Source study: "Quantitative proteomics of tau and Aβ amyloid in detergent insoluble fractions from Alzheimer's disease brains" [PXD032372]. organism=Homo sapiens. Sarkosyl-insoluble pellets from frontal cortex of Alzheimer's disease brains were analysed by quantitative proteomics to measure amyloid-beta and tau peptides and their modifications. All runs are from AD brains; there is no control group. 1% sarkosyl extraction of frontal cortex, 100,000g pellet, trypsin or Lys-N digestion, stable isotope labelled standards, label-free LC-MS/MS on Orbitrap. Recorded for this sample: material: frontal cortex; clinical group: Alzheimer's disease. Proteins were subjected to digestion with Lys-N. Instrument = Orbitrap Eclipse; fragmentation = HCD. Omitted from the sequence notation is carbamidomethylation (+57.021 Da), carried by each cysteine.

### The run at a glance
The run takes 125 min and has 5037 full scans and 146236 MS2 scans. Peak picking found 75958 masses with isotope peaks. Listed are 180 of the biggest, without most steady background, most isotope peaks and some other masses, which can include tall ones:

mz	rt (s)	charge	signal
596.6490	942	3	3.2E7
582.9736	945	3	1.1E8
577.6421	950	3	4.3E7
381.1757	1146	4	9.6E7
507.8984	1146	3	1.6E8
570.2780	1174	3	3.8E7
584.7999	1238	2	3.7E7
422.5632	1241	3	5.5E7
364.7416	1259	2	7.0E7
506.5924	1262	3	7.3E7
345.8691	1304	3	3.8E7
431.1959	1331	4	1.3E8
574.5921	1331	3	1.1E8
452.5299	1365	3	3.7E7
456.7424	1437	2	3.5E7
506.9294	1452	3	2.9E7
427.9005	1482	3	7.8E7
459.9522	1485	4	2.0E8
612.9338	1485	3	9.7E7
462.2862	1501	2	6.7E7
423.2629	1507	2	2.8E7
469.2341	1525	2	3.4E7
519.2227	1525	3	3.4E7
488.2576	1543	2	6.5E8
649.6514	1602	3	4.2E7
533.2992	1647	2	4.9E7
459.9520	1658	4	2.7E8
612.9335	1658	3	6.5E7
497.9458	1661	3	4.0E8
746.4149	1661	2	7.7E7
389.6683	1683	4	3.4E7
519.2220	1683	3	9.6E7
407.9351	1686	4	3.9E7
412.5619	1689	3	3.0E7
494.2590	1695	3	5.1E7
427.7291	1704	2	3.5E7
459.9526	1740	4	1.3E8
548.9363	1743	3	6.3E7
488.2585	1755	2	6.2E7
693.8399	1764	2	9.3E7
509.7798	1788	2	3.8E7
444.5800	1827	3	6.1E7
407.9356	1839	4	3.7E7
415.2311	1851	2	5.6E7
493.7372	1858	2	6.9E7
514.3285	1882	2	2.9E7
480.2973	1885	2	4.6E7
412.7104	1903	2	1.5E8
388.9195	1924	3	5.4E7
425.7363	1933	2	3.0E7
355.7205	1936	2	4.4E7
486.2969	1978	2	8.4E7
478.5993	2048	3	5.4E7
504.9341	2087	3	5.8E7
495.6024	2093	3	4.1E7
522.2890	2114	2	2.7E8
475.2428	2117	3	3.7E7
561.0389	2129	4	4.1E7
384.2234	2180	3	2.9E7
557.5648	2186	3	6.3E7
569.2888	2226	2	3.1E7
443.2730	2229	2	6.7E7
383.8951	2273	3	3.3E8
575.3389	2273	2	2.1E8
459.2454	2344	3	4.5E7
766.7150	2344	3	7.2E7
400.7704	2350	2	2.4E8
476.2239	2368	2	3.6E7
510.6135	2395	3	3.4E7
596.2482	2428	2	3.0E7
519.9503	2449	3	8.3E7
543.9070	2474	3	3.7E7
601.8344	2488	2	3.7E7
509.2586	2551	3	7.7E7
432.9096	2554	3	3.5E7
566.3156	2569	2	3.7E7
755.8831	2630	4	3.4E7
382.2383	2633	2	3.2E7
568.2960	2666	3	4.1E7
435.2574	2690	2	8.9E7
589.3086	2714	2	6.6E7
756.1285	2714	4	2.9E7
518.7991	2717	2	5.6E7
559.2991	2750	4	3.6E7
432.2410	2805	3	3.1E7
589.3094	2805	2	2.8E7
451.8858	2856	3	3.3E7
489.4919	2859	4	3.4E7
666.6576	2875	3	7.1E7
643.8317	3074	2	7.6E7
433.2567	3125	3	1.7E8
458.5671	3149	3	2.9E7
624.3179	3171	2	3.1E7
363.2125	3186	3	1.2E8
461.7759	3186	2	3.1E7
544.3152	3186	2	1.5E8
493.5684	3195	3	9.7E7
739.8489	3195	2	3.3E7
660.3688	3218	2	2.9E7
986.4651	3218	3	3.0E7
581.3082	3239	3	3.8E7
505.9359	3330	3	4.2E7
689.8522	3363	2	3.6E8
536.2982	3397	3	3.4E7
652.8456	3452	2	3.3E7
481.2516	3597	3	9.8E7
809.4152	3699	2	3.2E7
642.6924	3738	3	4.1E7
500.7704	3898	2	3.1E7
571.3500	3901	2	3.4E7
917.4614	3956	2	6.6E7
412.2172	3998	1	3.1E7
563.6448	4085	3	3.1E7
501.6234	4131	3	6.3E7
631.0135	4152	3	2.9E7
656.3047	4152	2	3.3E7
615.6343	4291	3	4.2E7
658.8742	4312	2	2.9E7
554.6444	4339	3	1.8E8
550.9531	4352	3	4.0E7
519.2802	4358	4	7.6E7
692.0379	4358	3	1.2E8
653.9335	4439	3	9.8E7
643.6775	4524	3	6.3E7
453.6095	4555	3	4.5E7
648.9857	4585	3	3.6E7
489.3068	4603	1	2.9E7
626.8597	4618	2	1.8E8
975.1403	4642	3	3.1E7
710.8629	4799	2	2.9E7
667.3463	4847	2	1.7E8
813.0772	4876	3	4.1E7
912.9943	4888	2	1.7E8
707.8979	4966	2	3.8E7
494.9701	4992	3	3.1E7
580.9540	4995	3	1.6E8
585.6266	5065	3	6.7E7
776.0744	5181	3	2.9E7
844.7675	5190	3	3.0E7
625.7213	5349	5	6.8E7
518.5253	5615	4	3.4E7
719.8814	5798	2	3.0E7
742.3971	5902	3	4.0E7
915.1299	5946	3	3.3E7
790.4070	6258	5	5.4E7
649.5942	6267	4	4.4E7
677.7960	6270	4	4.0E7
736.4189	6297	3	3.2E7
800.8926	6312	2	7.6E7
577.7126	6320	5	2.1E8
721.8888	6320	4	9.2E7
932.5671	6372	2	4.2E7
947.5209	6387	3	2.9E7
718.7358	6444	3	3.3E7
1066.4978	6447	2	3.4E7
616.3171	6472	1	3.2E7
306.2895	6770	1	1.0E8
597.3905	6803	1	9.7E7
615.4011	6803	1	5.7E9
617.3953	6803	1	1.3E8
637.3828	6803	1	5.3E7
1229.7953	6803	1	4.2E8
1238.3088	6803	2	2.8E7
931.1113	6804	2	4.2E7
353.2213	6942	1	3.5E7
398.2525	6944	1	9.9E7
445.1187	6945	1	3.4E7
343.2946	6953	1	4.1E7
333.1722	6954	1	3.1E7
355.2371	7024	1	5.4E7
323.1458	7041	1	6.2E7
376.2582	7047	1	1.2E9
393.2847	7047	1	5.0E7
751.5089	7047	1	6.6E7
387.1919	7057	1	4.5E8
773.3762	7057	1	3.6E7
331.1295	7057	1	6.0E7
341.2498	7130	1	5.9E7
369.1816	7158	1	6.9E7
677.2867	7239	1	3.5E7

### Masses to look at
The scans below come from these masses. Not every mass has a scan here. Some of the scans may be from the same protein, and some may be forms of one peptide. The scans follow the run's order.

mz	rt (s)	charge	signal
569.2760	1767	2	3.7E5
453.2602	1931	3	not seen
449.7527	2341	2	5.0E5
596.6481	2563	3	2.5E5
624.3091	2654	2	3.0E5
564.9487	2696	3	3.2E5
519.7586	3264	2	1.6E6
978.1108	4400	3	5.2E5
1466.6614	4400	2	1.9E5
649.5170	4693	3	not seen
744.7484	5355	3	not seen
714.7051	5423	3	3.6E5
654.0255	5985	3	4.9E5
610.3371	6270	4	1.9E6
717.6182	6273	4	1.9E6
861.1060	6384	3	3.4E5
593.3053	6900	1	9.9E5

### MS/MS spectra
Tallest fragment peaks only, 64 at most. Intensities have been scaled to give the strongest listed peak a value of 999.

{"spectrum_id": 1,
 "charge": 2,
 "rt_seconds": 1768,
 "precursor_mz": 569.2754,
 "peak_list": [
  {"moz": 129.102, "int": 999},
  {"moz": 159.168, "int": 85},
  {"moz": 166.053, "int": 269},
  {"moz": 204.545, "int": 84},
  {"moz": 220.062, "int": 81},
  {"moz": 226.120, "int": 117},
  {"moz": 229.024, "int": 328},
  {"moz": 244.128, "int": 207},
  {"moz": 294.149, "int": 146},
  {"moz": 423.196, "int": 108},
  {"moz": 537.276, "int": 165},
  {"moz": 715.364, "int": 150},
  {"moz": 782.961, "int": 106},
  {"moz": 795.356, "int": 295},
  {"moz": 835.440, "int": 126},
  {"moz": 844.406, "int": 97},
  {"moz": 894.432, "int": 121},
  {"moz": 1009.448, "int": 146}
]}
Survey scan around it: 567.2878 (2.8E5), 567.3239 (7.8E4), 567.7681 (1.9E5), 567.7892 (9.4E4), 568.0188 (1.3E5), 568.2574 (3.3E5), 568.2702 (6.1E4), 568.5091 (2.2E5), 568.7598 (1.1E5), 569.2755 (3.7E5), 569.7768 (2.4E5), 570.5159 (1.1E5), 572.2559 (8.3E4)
Ranked matches:
1. KDVGSLDEKM(ox)	99%
Peak identities:
* 166.05 = y1
* 294.15 = y2
* 423.20 = y3
* 795.36 = y7
* 894.43 = y8
* 1009.45 = y9
* 244.13 = b2
* 715.36 = b7
* 844.41 = b8
* 226.12 = b2-18
* 537.28 = p-64(2+)

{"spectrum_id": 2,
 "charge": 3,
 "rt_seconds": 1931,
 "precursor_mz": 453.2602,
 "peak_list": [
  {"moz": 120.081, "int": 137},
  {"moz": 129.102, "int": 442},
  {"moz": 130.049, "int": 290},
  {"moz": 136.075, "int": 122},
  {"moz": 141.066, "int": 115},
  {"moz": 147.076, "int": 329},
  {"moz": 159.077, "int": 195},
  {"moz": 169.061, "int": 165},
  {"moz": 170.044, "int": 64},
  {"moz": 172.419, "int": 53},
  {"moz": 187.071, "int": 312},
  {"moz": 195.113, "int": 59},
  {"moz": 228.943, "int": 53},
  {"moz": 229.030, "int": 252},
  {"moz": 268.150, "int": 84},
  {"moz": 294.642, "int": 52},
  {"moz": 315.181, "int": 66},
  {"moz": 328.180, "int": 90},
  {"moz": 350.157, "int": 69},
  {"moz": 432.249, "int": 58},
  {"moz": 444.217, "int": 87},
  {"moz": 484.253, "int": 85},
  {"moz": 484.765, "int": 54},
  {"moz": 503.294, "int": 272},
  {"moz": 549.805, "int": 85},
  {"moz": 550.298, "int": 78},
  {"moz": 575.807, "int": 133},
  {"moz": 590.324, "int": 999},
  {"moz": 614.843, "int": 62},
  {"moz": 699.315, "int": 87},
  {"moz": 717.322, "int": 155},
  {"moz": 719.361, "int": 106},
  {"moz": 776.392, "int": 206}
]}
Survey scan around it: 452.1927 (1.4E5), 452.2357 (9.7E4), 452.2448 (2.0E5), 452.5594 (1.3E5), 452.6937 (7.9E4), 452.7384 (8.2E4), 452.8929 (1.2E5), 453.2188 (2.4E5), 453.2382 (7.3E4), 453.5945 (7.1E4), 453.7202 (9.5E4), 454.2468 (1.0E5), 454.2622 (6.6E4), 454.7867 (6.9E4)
Ranked matches: unassigned

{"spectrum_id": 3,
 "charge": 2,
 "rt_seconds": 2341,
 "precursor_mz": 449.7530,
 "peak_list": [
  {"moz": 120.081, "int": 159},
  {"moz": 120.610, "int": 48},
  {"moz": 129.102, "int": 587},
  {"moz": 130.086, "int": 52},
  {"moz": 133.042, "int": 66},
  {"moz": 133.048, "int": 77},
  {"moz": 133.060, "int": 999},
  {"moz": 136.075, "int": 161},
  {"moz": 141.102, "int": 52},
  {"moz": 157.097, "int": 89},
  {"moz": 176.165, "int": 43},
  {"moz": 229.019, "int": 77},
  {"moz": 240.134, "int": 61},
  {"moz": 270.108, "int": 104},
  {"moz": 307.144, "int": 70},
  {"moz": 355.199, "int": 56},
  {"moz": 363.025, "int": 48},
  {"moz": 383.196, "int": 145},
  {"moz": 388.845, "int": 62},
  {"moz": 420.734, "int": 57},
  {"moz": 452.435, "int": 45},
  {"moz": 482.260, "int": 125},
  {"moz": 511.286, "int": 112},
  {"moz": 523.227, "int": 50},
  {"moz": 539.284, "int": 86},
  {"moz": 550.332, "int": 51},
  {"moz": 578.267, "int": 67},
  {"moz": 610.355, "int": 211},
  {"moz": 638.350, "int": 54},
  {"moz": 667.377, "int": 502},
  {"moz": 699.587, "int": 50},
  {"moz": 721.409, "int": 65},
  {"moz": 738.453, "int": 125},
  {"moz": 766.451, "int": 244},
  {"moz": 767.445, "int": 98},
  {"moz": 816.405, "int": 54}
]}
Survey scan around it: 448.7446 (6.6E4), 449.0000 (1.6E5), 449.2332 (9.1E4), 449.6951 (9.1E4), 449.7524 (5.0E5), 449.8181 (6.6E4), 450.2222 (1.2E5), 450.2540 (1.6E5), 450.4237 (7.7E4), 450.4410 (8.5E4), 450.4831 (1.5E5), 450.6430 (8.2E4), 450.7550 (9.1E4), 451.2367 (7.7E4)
Ranked matches:
1. KPGDLVGVN	99%
Peak identities:
* 133.06 = y1
* 511.29 = b5
* 610.36 = b6
* 667.38 = b7
* 766.45 = b8
* 738.45 = a8
* 129.10 = internal VG-28
* 157.10 = internal VG
* 270.11 = internal PGD
* 482.26 = internal PGDLV
* 539.28 = internal PGDLVG

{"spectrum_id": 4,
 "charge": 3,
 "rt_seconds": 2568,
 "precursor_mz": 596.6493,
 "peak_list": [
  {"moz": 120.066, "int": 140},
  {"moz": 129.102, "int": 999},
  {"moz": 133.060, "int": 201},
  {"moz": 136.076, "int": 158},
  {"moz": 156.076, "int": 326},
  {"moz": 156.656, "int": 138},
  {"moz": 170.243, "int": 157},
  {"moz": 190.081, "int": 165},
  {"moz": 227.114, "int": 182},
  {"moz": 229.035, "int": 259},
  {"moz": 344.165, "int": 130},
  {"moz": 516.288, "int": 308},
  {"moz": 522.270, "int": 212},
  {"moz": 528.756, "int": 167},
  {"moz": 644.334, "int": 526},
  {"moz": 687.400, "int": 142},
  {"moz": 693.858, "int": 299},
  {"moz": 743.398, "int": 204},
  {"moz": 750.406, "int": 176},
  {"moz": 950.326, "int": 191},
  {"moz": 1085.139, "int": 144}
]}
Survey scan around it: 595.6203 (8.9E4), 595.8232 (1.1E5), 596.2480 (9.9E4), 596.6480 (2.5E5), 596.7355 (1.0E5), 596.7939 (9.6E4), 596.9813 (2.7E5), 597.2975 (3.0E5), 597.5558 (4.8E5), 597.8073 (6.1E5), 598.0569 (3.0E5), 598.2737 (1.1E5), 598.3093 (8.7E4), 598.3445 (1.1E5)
Ranked matches:
1. KRVKDSDDVPM(ox)VLVGN	90%
Peak identities:
* 133.06 = y1
* 190.08 = y2
* 522.27 = b9(2+)
* 644.33 = b11(2+)
* 693.86 = b12(2+)
* 750.41 = b13(2+)
* 344.17 = internal VPM(ox)

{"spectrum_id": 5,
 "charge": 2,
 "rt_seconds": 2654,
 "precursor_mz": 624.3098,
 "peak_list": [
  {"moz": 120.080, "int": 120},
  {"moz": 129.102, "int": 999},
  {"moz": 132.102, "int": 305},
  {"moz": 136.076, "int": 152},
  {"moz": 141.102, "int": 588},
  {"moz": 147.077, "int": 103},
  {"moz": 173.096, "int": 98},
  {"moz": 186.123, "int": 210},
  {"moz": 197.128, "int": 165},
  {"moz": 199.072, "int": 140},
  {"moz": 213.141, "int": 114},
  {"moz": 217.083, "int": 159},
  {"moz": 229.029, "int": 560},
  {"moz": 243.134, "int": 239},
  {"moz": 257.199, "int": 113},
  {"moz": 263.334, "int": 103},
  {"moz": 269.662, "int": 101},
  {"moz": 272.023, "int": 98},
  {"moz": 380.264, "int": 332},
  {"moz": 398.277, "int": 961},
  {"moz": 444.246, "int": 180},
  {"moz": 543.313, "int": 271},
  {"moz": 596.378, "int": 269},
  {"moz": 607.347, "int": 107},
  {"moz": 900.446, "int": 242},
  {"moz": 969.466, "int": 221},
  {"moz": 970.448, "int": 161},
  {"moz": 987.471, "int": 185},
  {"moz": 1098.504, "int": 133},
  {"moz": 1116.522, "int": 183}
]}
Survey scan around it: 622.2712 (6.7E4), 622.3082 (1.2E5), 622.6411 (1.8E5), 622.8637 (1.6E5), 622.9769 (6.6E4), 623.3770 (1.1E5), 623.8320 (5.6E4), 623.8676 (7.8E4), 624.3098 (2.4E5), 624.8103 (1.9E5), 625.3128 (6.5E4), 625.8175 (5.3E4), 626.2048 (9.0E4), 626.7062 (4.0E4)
Ranked matches:
1. KSLDVNQDSEL	99%
Peak identities:
* 132.10 = y1
* 444.25 = b4
* 543.31 = b5
* 900.45 = b8
* 987.47 = b9
* 1116.52 = b10
* 243.13 = y2-18
* 969.47 = b9-18
* 970.45 = b9-17
* 1098.50 = b10-18

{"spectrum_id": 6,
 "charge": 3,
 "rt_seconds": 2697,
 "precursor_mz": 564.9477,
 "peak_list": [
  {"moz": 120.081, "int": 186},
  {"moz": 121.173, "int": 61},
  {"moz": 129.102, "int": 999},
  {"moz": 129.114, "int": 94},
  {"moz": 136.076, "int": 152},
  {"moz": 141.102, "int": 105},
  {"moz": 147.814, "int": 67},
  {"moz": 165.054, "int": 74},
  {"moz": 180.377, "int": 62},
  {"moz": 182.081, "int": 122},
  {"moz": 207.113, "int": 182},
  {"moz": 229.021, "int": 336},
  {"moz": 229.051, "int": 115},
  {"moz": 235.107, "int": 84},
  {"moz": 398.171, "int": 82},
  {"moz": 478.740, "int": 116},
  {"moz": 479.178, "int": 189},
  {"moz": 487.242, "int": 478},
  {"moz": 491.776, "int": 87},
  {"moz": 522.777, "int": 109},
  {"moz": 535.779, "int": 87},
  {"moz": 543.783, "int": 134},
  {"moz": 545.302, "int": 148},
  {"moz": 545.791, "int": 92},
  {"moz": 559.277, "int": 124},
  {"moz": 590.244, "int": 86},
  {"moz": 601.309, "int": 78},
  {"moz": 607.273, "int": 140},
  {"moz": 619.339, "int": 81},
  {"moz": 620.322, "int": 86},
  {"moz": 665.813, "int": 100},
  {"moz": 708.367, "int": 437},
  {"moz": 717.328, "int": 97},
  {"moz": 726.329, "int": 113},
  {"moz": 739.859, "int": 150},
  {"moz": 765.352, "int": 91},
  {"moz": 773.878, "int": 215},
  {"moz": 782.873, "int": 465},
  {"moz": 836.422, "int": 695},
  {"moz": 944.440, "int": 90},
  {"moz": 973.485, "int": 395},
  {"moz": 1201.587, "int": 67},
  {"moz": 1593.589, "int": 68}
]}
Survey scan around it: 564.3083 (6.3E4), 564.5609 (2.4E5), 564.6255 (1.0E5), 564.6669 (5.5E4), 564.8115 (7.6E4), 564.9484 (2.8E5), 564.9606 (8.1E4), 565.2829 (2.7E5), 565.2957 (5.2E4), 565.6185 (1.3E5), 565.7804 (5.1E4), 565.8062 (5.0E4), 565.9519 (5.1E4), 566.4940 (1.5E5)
Ranked matches:
1. KSFEDIHQYREQI	99%
Peak identities:
* 545.30 = y4
* 708.37 = y5
* 836.42 = y6
* 973.49 = y7
* 487.24 = y7(2+)
* 543.78 = y8(2+)
* 1201.59 = y9
* 601.31 = y9(2+)
* 665.81 = y10(2+)
* 782.87 = y12(2+)
* 607.27 = b5
* 478.74 = y7-17(2+)
* 773.88 = y12-18(2+)
* 590.24 = b5-17
* 559.28 = p-17(3+)
* 207.11 = internal SF-28
* 235.11 = internal SF
* 479.18 = internal SFED
* 120.08 = imm F
* 129.11 = imm R
* 136.08 = imm Y

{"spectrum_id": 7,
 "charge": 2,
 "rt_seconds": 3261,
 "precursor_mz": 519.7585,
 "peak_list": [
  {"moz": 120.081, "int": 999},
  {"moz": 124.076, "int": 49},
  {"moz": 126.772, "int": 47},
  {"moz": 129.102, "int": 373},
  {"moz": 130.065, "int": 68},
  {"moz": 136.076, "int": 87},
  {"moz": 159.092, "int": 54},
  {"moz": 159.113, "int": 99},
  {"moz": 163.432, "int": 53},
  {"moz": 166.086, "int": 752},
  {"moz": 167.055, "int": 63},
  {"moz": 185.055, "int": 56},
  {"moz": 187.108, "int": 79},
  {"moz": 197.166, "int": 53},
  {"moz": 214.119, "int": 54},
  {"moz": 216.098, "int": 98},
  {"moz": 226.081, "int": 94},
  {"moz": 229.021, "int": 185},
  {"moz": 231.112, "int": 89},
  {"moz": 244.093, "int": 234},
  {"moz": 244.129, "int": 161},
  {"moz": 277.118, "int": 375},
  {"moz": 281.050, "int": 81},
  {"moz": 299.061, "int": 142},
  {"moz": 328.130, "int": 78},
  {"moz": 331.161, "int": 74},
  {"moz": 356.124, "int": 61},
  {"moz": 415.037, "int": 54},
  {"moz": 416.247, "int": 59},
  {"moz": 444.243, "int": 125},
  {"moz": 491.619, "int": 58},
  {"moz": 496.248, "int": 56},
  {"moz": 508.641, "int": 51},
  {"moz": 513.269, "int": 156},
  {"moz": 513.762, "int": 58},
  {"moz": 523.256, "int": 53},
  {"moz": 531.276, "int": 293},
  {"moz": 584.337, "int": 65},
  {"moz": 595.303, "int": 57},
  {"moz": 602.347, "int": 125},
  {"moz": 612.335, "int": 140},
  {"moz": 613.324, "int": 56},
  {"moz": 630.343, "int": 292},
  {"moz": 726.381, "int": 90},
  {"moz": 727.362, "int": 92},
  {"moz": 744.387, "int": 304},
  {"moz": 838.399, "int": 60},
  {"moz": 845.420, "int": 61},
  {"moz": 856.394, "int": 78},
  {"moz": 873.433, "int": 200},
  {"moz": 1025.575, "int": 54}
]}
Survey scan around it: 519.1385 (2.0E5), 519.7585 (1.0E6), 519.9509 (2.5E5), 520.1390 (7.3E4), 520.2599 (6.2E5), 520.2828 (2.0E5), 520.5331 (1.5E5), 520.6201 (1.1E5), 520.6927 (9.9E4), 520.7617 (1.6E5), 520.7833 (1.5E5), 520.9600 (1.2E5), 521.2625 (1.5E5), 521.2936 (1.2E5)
Ranked matches:
1. KDSLSVNEF	99%
Peak identities:
* 166.09 = y1
* 244.13 = b2
* 331.16 = b3
* 444.24 = b4
* 531.28 = b5
* 630.34 = b6
* 744.39 = b7
* 873.43 = b8
* 277.12 = y2-18
* 513.27 = b5-18
* 612.34 = b6-18
* 613.32 = b6-17
* 726.38 = b7-18
* 727.36 = b7-17
* 416.25 = a4
* 602.35 = a6
* 159.11 = internal SV-28
* 187.11 = internal SV
* 214.12 = internal VN
* 216.10 = internal NE-28
* 226.08 = internal NE-18
* 244.09 = internal NE
* 120.08 = imm F

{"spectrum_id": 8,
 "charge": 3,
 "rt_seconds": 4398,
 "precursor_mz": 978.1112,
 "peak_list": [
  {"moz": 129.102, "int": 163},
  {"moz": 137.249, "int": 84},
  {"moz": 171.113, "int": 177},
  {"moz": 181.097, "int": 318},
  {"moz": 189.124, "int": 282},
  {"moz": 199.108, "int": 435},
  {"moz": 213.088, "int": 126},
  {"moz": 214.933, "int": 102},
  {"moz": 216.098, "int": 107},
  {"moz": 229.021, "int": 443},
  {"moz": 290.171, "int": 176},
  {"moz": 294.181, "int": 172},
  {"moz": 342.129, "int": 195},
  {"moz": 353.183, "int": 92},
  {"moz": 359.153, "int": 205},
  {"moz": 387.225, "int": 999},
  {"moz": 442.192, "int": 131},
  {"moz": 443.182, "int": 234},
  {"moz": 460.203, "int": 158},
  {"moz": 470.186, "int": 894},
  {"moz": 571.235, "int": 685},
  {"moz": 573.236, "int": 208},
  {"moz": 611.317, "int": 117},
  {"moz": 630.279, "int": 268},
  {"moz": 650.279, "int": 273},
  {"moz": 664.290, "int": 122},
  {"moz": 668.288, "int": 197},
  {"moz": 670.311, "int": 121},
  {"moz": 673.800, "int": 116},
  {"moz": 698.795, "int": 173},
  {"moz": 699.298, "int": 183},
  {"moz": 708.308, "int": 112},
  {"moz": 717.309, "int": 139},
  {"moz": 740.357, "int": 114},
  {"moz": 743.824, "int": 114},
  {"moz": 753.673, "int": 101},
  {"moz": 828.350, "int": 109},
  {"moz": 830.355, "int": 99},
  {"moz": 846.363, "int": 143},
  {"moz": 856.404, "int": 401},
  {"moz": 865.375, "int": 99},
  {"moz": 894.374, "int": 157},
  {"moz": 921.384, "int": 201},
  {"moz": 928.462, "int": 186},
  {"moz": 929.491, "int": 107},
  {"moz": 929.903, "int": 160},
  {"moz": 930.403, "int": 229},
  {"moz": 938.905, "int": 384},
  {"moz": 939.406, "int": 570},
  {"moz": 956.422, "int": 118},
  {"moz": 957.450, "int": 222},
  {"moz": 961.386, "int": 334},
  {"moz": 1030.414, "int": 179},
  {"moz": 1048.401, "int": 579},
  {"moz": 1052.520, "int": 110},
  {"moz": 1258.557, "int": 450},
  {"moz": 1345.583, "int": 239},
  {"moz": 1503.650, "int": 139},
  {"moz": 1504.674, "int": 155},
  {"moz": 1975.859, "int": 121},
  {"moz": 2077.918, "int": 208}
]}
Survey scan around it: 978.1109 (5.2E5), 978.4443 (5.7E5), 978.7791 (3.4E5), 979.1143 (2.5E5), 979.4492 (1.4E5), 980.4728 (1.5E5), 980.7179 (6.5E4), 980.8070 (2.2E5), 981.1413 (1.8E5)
Ranked matches:
1. KEEGDASEDSPLSSASSQAVTPDEQPTLG	99%
Peak identities:
* 189.12 = y2
* 290.17 = y3
* 387.23 = y4
* 856.40 = y8
* 957.45 = y9
* 630.28 = b6
* 717.31 = b7
* 359.15 = b7(2+)
* 846.36 = b8
* 961.39 = b9
* 1048.40 = b10
* 573.24 = b11(2+)
* 1258.56 = b12
* 1345.58 = b13
* 1503.65 = b15
* 938.91 = b19(2+)
* 1975.86 = b20
* 171.11 = y2-18
* 699.30 = b7-18
* 828.35 = b8-18
* 1030.41 = b10-18
* 664.29 = b13-18(2+)
* 743.82 = b15-17(2+)
* 830.36 = b17-18(2+)
* 894.37 = b18-18(2+)
* 929.90 = b19-18(2+)
* 930.40 = b19-17(2+)
* 181.10 = internal TP-18
* 199.11 = internal TP
* 213.09 = internal PD
* 216.10 = internal SQ
* 342.13 = internal PDE
* 443.18 = internal TPDE
* 470.19 = internal PDEQ
* 668.29 = internal PDEQPT
* 939.41 = b19(2+) 13C

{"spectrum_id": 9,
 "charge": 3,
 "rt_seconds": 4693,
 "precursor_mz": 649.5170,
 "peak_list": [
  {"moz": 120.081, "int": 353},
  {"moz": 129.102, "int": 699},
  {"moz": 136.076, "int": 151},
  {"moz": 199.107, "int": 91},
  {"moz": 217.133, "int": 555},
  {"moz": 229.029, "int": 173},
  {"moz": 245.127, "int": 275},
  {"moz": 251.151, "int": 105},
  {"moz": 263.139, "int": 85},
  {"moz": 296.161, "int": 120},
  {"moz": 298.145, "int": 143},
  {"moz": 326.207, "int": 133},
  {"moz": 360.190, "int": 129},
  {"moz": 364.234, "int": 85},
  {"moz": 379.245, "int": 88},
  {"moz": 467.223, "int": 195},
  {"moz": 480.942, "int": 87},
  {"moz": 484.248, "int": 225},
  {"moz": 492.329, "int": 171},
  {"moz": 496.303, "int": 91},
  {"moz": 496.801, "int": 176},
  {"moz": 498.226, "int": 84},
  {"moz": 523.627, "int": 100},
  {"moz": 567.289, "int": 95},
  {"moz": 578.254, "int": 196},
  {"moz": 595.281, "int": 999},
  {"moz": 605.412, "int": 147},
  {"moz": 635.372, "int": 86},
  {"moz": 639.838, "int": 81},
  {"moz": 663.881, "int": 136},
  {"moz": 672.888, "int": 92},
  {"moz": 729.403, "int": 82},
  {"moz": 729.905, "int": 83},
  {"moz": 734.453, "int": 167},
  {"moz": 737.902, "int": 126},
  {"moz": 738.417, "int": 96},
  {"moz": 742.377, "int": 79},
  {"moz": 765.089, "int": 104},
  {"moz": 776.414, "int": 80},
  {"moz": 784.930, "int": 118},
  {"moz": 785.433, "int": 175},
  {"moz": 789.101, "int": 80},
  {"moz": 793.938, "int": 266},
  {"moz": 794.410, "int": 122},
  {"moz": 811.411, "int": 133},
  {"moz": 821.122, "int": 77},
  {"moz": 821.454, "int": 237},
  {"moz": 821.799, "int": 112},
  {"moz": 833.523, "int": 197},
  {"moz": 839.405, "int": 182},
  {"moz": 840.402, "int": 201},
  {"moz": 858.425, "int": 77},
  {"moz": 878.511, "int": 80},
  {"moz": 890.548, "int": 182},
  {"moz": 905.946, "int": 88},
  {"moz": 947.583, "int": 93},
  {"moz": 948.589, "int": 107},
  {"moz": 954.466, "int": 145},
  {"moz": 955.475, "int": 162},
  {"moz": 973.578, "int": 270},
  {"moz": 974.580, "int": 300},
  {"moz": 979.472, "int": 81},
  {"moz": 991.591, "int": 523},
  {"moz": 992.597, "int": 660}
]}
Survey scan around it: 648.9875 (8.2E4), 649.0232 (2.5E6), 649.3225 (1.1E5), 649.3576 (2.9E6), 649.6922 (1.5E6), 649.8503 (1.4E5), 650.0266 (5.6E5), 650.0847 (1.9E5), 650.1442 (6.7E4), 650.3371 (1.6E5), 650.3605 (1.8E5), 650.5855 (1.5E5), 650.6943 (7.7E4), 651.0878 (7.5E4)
Ranked matches: unidentified
Seems to contain ions of: KLHIIEVGTPPTGNQPFP (3+), giving y2 263.14, y3 360.19, b3 379.25, b4 492.33, b5 605.41, b6 734.45, b7 833.52, b8 890.55, y9 954.47, b9 991.59

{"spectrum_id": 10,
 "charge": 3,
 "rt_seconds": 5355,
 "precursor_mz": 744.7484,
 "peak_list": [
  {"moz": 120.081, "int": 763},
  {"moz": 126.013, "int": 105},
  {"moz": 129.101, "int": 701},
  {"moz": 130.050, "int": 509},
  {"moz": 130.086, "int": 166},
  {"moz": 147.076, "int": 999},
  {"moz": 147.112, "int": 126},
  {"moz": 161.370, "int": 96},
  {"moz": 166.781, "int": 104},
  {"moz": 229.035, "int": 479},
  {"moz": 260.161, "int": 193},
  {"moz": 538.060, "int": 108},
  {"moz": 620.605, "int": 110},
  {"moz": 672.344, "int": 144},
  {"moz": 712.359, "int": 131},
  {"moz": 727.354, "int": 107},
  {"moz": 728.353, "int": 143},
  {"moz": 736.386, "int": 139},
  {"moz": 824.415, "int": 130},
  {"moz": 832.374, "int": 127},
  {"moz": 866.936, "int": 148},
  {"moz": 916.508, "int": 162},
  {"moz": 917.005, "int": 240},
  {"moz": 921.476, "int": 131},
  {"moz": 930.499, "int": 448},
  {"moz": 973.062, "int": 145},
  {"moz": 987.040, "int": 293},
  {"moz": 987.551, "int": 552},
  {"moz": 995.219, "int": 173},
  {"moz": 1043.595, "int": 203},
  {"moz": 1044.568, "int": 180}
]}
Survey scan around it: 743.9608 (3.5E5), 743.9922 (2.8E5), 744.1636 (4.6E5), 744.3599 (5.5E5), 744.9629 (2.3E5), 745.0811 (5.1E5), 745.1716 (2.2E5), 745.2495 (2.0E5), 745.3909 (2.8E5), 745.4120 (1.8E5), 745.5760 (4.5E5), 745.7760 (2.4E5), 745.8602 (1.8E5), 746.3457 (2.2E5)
Ranked matches:
1. KAVANQTSATFLRVVGSELIQ	60%
Peak identities:
* 147.08 = y1
* 260.16 = y2
* 930.50 = b18(2+)
* 987.04 = b19(2+)
* 1043.60 = b20(2+)
* 130.05 = y1-17
* 120.08 = imm F

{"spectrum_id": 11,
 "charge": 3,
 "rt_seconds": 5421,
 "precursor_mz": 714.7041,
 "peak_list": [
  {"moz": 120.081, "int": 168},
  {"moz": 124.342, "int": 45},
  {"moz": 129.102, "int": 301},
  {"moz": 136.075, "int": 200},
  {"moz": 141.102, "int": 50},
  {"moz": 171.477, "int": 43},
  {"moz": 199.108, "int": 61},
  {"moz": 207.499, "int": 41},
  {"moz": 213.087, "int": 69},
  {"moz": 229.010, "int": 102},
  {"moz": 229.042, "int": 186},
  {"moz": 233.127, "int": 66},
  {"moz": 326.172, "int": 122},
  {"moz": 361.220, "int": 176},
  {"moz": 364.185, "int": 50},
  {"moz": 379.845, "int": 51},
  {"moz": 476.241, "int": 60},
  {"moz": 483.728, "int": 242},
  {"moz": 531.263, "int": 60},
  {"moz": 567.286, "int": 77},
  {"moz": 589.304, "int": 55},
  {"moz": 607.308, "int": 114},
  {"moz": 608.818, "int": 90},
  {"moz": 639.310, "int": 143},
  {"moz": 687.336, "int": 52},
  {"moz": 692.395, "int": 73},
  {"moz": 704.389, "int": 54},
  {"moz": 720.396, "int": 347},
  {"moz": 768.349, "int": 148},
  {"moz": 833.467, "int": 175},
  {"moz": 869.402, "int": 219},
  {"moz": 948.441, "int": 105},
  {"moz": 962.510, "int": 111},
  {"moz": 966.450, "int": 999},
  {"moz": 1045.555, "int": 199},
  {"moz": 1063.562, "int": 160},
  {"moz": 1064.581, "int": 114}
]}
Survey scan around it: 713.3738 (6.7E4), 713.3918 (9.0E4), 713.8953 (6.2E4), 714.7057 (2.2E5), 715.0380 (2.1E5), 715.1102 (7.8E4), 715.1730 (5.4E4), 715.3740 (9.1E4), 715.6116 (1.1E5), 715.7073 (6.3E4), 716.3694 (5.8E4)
Ranked matches:
1. KDSYLILETLPTEYDSRV	99%
Peak identities:
* 361.22 = y3
* 476.24 = y4
* 639.31 = y5
* 768.35 = y6
* 869.40 = y7
* 966.45 = y8
* 483.73 = y8(2+)
* 607.31 = b5
* 720.40 = b6
* 833.47 = b7
* 962.51 = b8
* 1063.56 = b9
* 948.44 = y8-18
* 531.26 = y9-18(2+)
* 589.30 = b5-18
* 1045.56 = b9-18
* 692.40 = a6
* 199.11 = internal PT
* 364.19 = internal SYL
* 136.08 = imm Y

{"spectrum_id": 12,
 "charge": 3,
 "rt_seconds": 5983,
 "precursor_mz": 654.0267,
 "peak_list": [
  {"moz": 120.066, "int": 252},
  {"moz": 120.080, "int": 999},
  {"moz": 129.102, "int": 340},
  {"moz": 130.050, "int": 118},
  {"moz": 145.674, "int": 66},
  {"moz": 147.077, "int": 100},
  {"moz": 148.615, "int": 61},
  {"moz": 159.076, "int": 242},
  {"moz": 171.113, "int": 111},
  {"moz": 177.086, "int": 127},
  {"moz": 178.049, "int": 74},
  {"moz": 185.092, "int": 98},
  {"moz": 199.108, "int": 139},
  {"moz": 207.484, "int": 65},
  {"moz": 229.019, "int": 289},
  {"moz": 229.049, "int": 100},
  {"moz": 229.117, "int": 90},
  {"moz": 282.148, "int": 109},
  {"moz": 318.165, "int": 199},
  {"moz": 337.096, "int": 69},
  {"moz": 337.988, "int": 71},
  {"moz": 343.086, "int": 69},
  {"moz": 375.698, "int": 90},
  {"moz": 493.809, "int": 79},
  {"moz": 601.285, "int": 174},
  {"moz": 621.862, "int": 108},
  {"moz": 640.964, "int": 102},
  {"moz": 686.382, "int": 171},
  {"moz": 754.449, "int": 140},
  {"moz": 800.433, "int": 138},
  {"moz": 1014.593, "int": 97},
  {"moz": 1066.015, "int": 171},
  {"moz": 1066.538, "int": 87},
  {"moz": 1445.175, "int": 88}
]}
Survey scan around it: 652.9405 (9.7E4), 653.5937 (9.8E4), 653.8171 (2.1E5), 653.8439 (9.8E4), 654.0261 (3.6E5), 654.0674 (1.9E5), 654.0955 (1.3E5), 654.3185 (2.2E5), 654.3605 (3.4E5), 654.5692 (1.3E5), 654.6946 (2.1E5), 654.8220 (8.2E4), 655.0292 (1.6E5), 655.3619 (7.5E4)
Ranked matches:
1. KEKAPSIIFIDELDAIGT	90%
Peak identities:
* 120.07 = y1
* 177.09 = y2
* 754.45 = b7
* 1014.59 = b9
* 621.86 = b11(2+)
* 686.38 = b12(2+)
* 800.43 = b14(2+)
* 159.08 = y2-18
* 171.11 = internal IG
* 185.09 = internal PS
* 229.12 = internal ID
* 120.08 = imm F

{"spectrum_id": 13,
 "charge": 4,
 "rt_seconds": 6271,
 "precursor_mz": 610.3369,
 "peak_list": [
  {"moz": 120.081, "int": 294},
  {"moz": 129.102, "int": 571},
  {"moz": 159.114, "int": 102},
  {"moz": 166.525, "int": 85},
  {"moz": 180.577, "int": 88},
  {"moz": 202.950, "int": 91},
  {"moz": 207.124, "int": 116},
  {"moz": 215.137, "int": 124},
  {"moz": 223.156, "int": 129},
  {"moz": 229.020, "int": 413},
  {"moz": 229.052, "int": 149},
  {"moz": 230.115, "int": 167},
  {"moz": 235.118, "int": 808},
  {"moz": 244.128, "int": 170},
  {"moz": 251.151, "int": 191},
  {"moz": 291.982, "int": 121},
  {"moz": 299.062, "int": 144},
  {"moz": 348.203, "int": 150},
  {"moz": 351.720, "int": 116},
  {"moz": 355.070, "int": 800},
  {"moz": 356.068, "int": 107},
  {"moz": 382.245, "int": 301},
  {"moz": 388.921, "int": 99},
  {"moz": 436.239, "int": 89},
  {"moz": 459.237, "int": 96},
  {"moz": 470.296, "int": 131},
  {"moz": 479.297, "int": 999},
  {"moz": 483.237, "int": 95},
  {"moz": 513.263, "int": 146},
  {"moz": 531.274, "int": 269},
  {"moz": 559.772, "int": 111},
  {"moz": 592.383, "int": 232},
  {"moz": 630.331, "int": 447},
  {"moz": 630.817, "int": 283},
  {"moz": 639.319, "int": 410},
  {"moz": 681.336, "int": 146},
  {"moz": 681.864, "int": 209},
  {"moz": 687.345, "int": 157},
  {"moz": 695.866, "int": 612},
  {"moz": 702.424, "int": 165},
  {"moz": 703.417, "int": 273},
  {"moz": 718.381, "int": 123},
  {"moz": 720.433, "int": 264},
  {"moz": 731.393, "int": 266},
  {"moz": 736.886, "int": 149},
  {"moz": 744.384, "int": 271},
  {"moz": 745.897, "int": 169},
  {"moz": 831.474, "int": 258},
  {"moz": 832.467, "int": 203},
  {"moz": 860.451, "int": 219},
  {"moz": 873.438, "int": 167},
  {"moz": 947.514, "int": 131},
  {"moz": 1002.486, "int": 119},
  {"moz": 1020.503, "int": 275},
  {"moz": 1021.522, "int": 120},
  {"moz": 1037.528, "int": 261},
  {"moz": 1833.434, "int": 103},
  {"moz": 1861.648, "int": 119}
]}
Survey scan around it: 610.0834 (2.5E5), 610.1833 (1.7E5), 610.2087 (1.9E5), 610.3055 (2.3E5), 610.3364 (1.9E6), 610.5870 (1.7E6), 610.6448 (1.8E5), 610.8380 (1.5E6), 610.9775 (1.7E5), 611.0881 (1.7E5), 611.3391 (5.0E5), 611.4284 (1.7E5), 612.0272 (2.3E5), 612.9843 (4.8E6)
Relative to scan 7, the neutral mass is about 1399.82 Da heavier. Recurring here: that scan's b2, b5, b7 and b8.
Ranked matches:
1. KDSLSVNEFKELVTQQLPHLL	99%
Peak identities:
* 382.25 = y3
* 479.30 = y4
* 592.38 = y5
* 720.43 = y6
* 244.13 = b2
* 531.27 = b5
* 744.38 = b7
* 873.44 = b8
* 1020.50 = b9
* 639.32 = b11(2+)
* 695.87 = b12(2+)
* 703.42 = y6-17
* 831.47 = y7-17
* 513.26 = b5-18
* 1002.49 = b9-18
* 630.82 = b11-17(2+)
* 687.35 = b12-17(2+)
* 736.89 = b13-17(2+)
* 207.12 = internal PH-28
* 223.16 = internal HL-28
* 230.12 = internal TQ
* 235.12 = internal PH
* 251.15 = internal HL
* 348.20 = internal LPH
* 470.30 = internal KELV
* 120.08 = imm F

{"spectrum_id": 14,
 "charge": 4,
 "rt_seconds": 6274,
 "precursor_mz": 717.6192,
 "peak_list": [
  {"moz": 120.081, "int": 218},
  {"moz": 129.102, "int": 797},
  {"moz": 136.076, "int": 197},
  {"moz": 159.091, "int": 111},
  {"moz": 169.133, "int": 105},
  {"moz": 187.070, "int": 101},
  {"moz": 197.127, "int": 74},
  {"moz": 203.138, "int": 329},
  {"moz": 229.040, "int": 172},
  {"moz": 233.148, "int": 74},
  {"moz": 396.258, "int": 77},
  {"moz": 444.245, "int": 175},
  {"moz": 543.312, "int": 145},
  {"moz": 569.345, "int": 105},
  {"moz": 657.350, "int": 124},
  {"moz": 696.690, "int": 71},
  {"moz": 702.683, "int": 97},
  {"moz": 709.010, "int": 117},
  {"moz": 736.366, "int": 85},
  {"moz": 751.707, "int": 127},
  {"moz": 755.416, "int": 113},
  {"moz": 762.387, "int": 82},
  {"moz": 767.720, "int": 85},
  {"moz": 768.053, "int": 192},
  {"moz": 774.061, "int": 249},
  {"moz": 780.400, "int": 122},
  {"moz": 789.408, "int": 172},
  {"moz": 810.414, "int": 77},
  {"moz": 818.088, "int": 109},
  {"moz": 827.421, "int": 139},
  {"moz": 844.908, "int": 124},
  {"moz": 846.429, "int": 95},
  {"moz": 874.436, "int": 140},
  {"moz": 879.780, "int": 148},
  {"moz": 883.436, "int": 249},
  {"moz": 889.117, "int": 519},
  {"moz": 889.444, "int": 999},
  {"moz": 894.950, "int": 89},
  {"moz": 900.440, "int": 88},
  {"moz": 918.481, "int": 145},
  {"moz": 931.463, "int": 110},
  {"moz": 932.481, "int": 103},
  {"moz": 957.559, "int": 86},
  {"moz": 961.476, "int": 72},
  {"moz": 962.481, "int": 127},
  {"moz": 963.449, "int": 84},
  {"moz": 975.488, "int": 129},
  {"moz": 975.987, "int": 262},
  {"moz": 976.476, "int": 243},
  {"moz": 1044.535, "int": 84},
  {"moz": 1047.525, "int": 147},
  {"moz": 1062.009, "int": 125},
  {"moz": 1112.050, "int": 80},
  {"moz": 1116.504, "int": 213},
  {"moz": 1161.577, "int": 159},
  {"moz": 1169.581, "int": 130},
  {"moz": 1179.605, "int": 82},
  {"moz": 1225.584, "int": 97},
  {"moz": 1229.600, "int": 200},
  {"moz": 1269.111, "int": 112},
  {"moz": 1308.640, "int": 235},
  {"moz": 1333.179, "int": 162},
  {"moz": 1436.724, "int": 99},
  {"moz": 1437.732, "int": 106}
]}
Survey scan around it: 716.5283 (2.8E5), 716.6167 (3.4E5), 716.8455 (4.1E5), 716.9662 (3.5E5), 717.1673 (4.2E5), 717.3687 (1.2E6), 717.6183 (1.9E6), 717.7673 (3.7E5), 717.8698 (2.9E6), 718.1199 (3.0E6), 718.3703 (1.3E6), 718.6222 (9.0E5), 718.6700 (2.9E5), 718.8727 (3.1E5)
Against scan 5, the neutral mass is about 1619.84 Da heavier. Shared peaks include that scan's b4, b5, b8 and b10.
Ranked matches:
1. KSLDVNQDSELKFNEYWRLIGELA	90%
Peak identities:
* 203.14 = y2
* 957.56 = y8
* 444.25 = b4
* 543.31 = b5
* 657.35 = b6
* 900.44 = b8
* 1116.50 = b10
* 1229.60 = b11
* 874.44 = b15(2+)
* 751.71 = b18(3+)
* 789.41 = b19(3+)
* 1333.18 = b22(2+)
* 889.12 = b22(3+)
* 932.48 = y15-17(2+)
* 975.99 = y16-17(2+)
* 120.08 = imm F
* 136.08 = imm Y
* 159.09 = imm W
* 889.44 = b22(3+) 13C

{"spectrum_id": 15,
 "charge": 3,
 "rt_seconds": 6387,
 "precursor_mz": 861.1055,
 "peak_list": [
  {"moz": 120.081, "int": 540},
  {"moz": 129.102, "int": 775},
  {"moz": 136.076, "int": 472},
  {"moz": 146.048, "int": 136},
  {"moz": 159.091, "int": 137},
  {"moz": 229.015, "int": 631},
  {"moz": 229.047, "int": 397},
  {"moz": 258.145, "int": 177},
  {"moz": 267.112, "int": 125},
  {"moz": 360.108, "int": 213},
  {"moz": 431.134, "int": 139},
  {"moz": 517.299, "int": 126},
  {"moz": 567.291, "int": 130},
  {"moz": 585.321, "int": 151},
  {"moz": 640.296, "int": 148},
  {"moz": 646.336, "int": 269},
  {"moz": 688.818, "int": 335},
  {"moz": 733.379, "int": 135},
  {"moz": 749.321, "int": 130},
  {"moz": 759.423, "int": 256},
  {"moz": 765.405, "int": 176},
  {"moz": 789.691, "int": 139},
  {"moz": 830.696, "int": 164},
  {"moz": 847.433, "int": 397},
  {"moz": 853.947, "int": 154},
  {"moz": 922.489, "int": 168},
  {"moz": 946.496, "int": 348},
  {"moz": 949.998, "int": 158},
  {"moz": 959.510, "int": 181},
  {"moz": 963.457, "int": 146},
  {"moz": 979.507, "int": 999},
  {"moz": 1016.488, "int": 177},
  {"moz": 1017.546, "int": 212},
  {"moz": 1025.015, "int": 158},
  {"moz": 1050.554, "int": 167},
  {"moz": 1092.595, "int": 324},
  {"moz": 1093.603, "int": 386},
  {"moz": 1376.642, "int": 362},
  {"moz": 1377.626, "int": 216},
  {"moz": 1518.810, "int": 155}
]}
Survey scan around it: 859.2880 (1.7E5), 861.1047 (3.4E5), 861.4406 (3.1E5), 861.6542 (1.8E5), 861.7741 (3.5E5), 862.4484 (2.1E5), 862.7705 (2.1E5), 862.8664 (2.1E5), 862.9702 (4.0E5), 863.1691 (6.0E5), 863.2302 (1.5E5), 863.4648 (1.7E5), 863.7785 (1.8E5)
Ranked matches:
1. KVGQTAFDVADEDILGYLEELQK	90%
Peak identities:
* 517.30 = y4
* 646.34 = y5
* 759.42 = y6
* 922.49 = y7
* 979.51 = y8
* 1092.60 = y9
* 847.43 = b8
* 946.50 = b9
* 1017.55 = b10
* 1376.64 = b13
* 688.82 = b13(2+)
* 129.10 = y1-18
* 258.15 = y2-17
* 120.08 = imm F
* 136.08 = imm Y
* 1093.60 = y9 13C

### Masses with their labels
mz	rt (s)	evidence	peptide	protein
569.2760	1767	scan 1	KDVGSLDEKM(ox)	S100A13
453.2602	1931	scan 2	no label	-
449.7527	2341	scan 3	KPGDLVGVN	PSMC3
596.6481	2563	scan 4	KRVKDSDDVPM(ox)VLVGN	HRAS (or a close relative)
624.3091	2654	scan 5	KSLDVNQDSEL	S100A13
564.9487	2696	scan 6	KSFEDIHQYREQI	HRAS
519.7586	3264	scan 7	KDSLSVNEF	S100A13
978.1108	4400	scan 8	KEEGDASEDSPLSSASSQAVTPDEQPTLG	ERMN
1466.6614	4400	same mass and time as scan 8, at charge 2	KEEGDASEDSPLSSASSQAVTPDEQPTLG	ERMN
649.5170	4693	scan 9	no label	-
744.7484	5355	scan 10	KAVANQTSATFLRVVGSELIQ (uncertain)	PSMC1, if the peptide is right
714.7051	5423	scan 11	KDSYLILETLPTEYDSRV	PSMC3
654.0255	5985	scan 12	KEKAPSIIFIDELDAIGT	PSMC3
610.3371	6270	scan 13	KDSLSVNEFKELVTQQLPHLL	S100A13
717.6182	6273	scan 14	KSLDVNQDSELKFNEYWRLIGELA	S100A13
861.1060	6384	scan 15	KVGQTAFDVADEDILGYLEELQK	PPP1R12A
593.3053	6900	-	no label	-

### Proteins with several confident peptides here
- Scans 1, 5, 7, 13 and 14: 5 peptides of Protein S100-A13 (S100A13, Q99584). These scans cover residues 30-84 of its 98 residues.
- Scans 3, 11 and 12: 3 peptides of 26S proteasome regulatory subunit 6A (PSMC3, P17980). These scans cover residues 146-172 and 276-293 of its 439 residues.
- Scans 4 and 6: 2 peptides of GTPase HRas (HRAS, P01112). These scans cover residues 88-116 of its 189 residues. 1 of the peptides could also come from a close relative.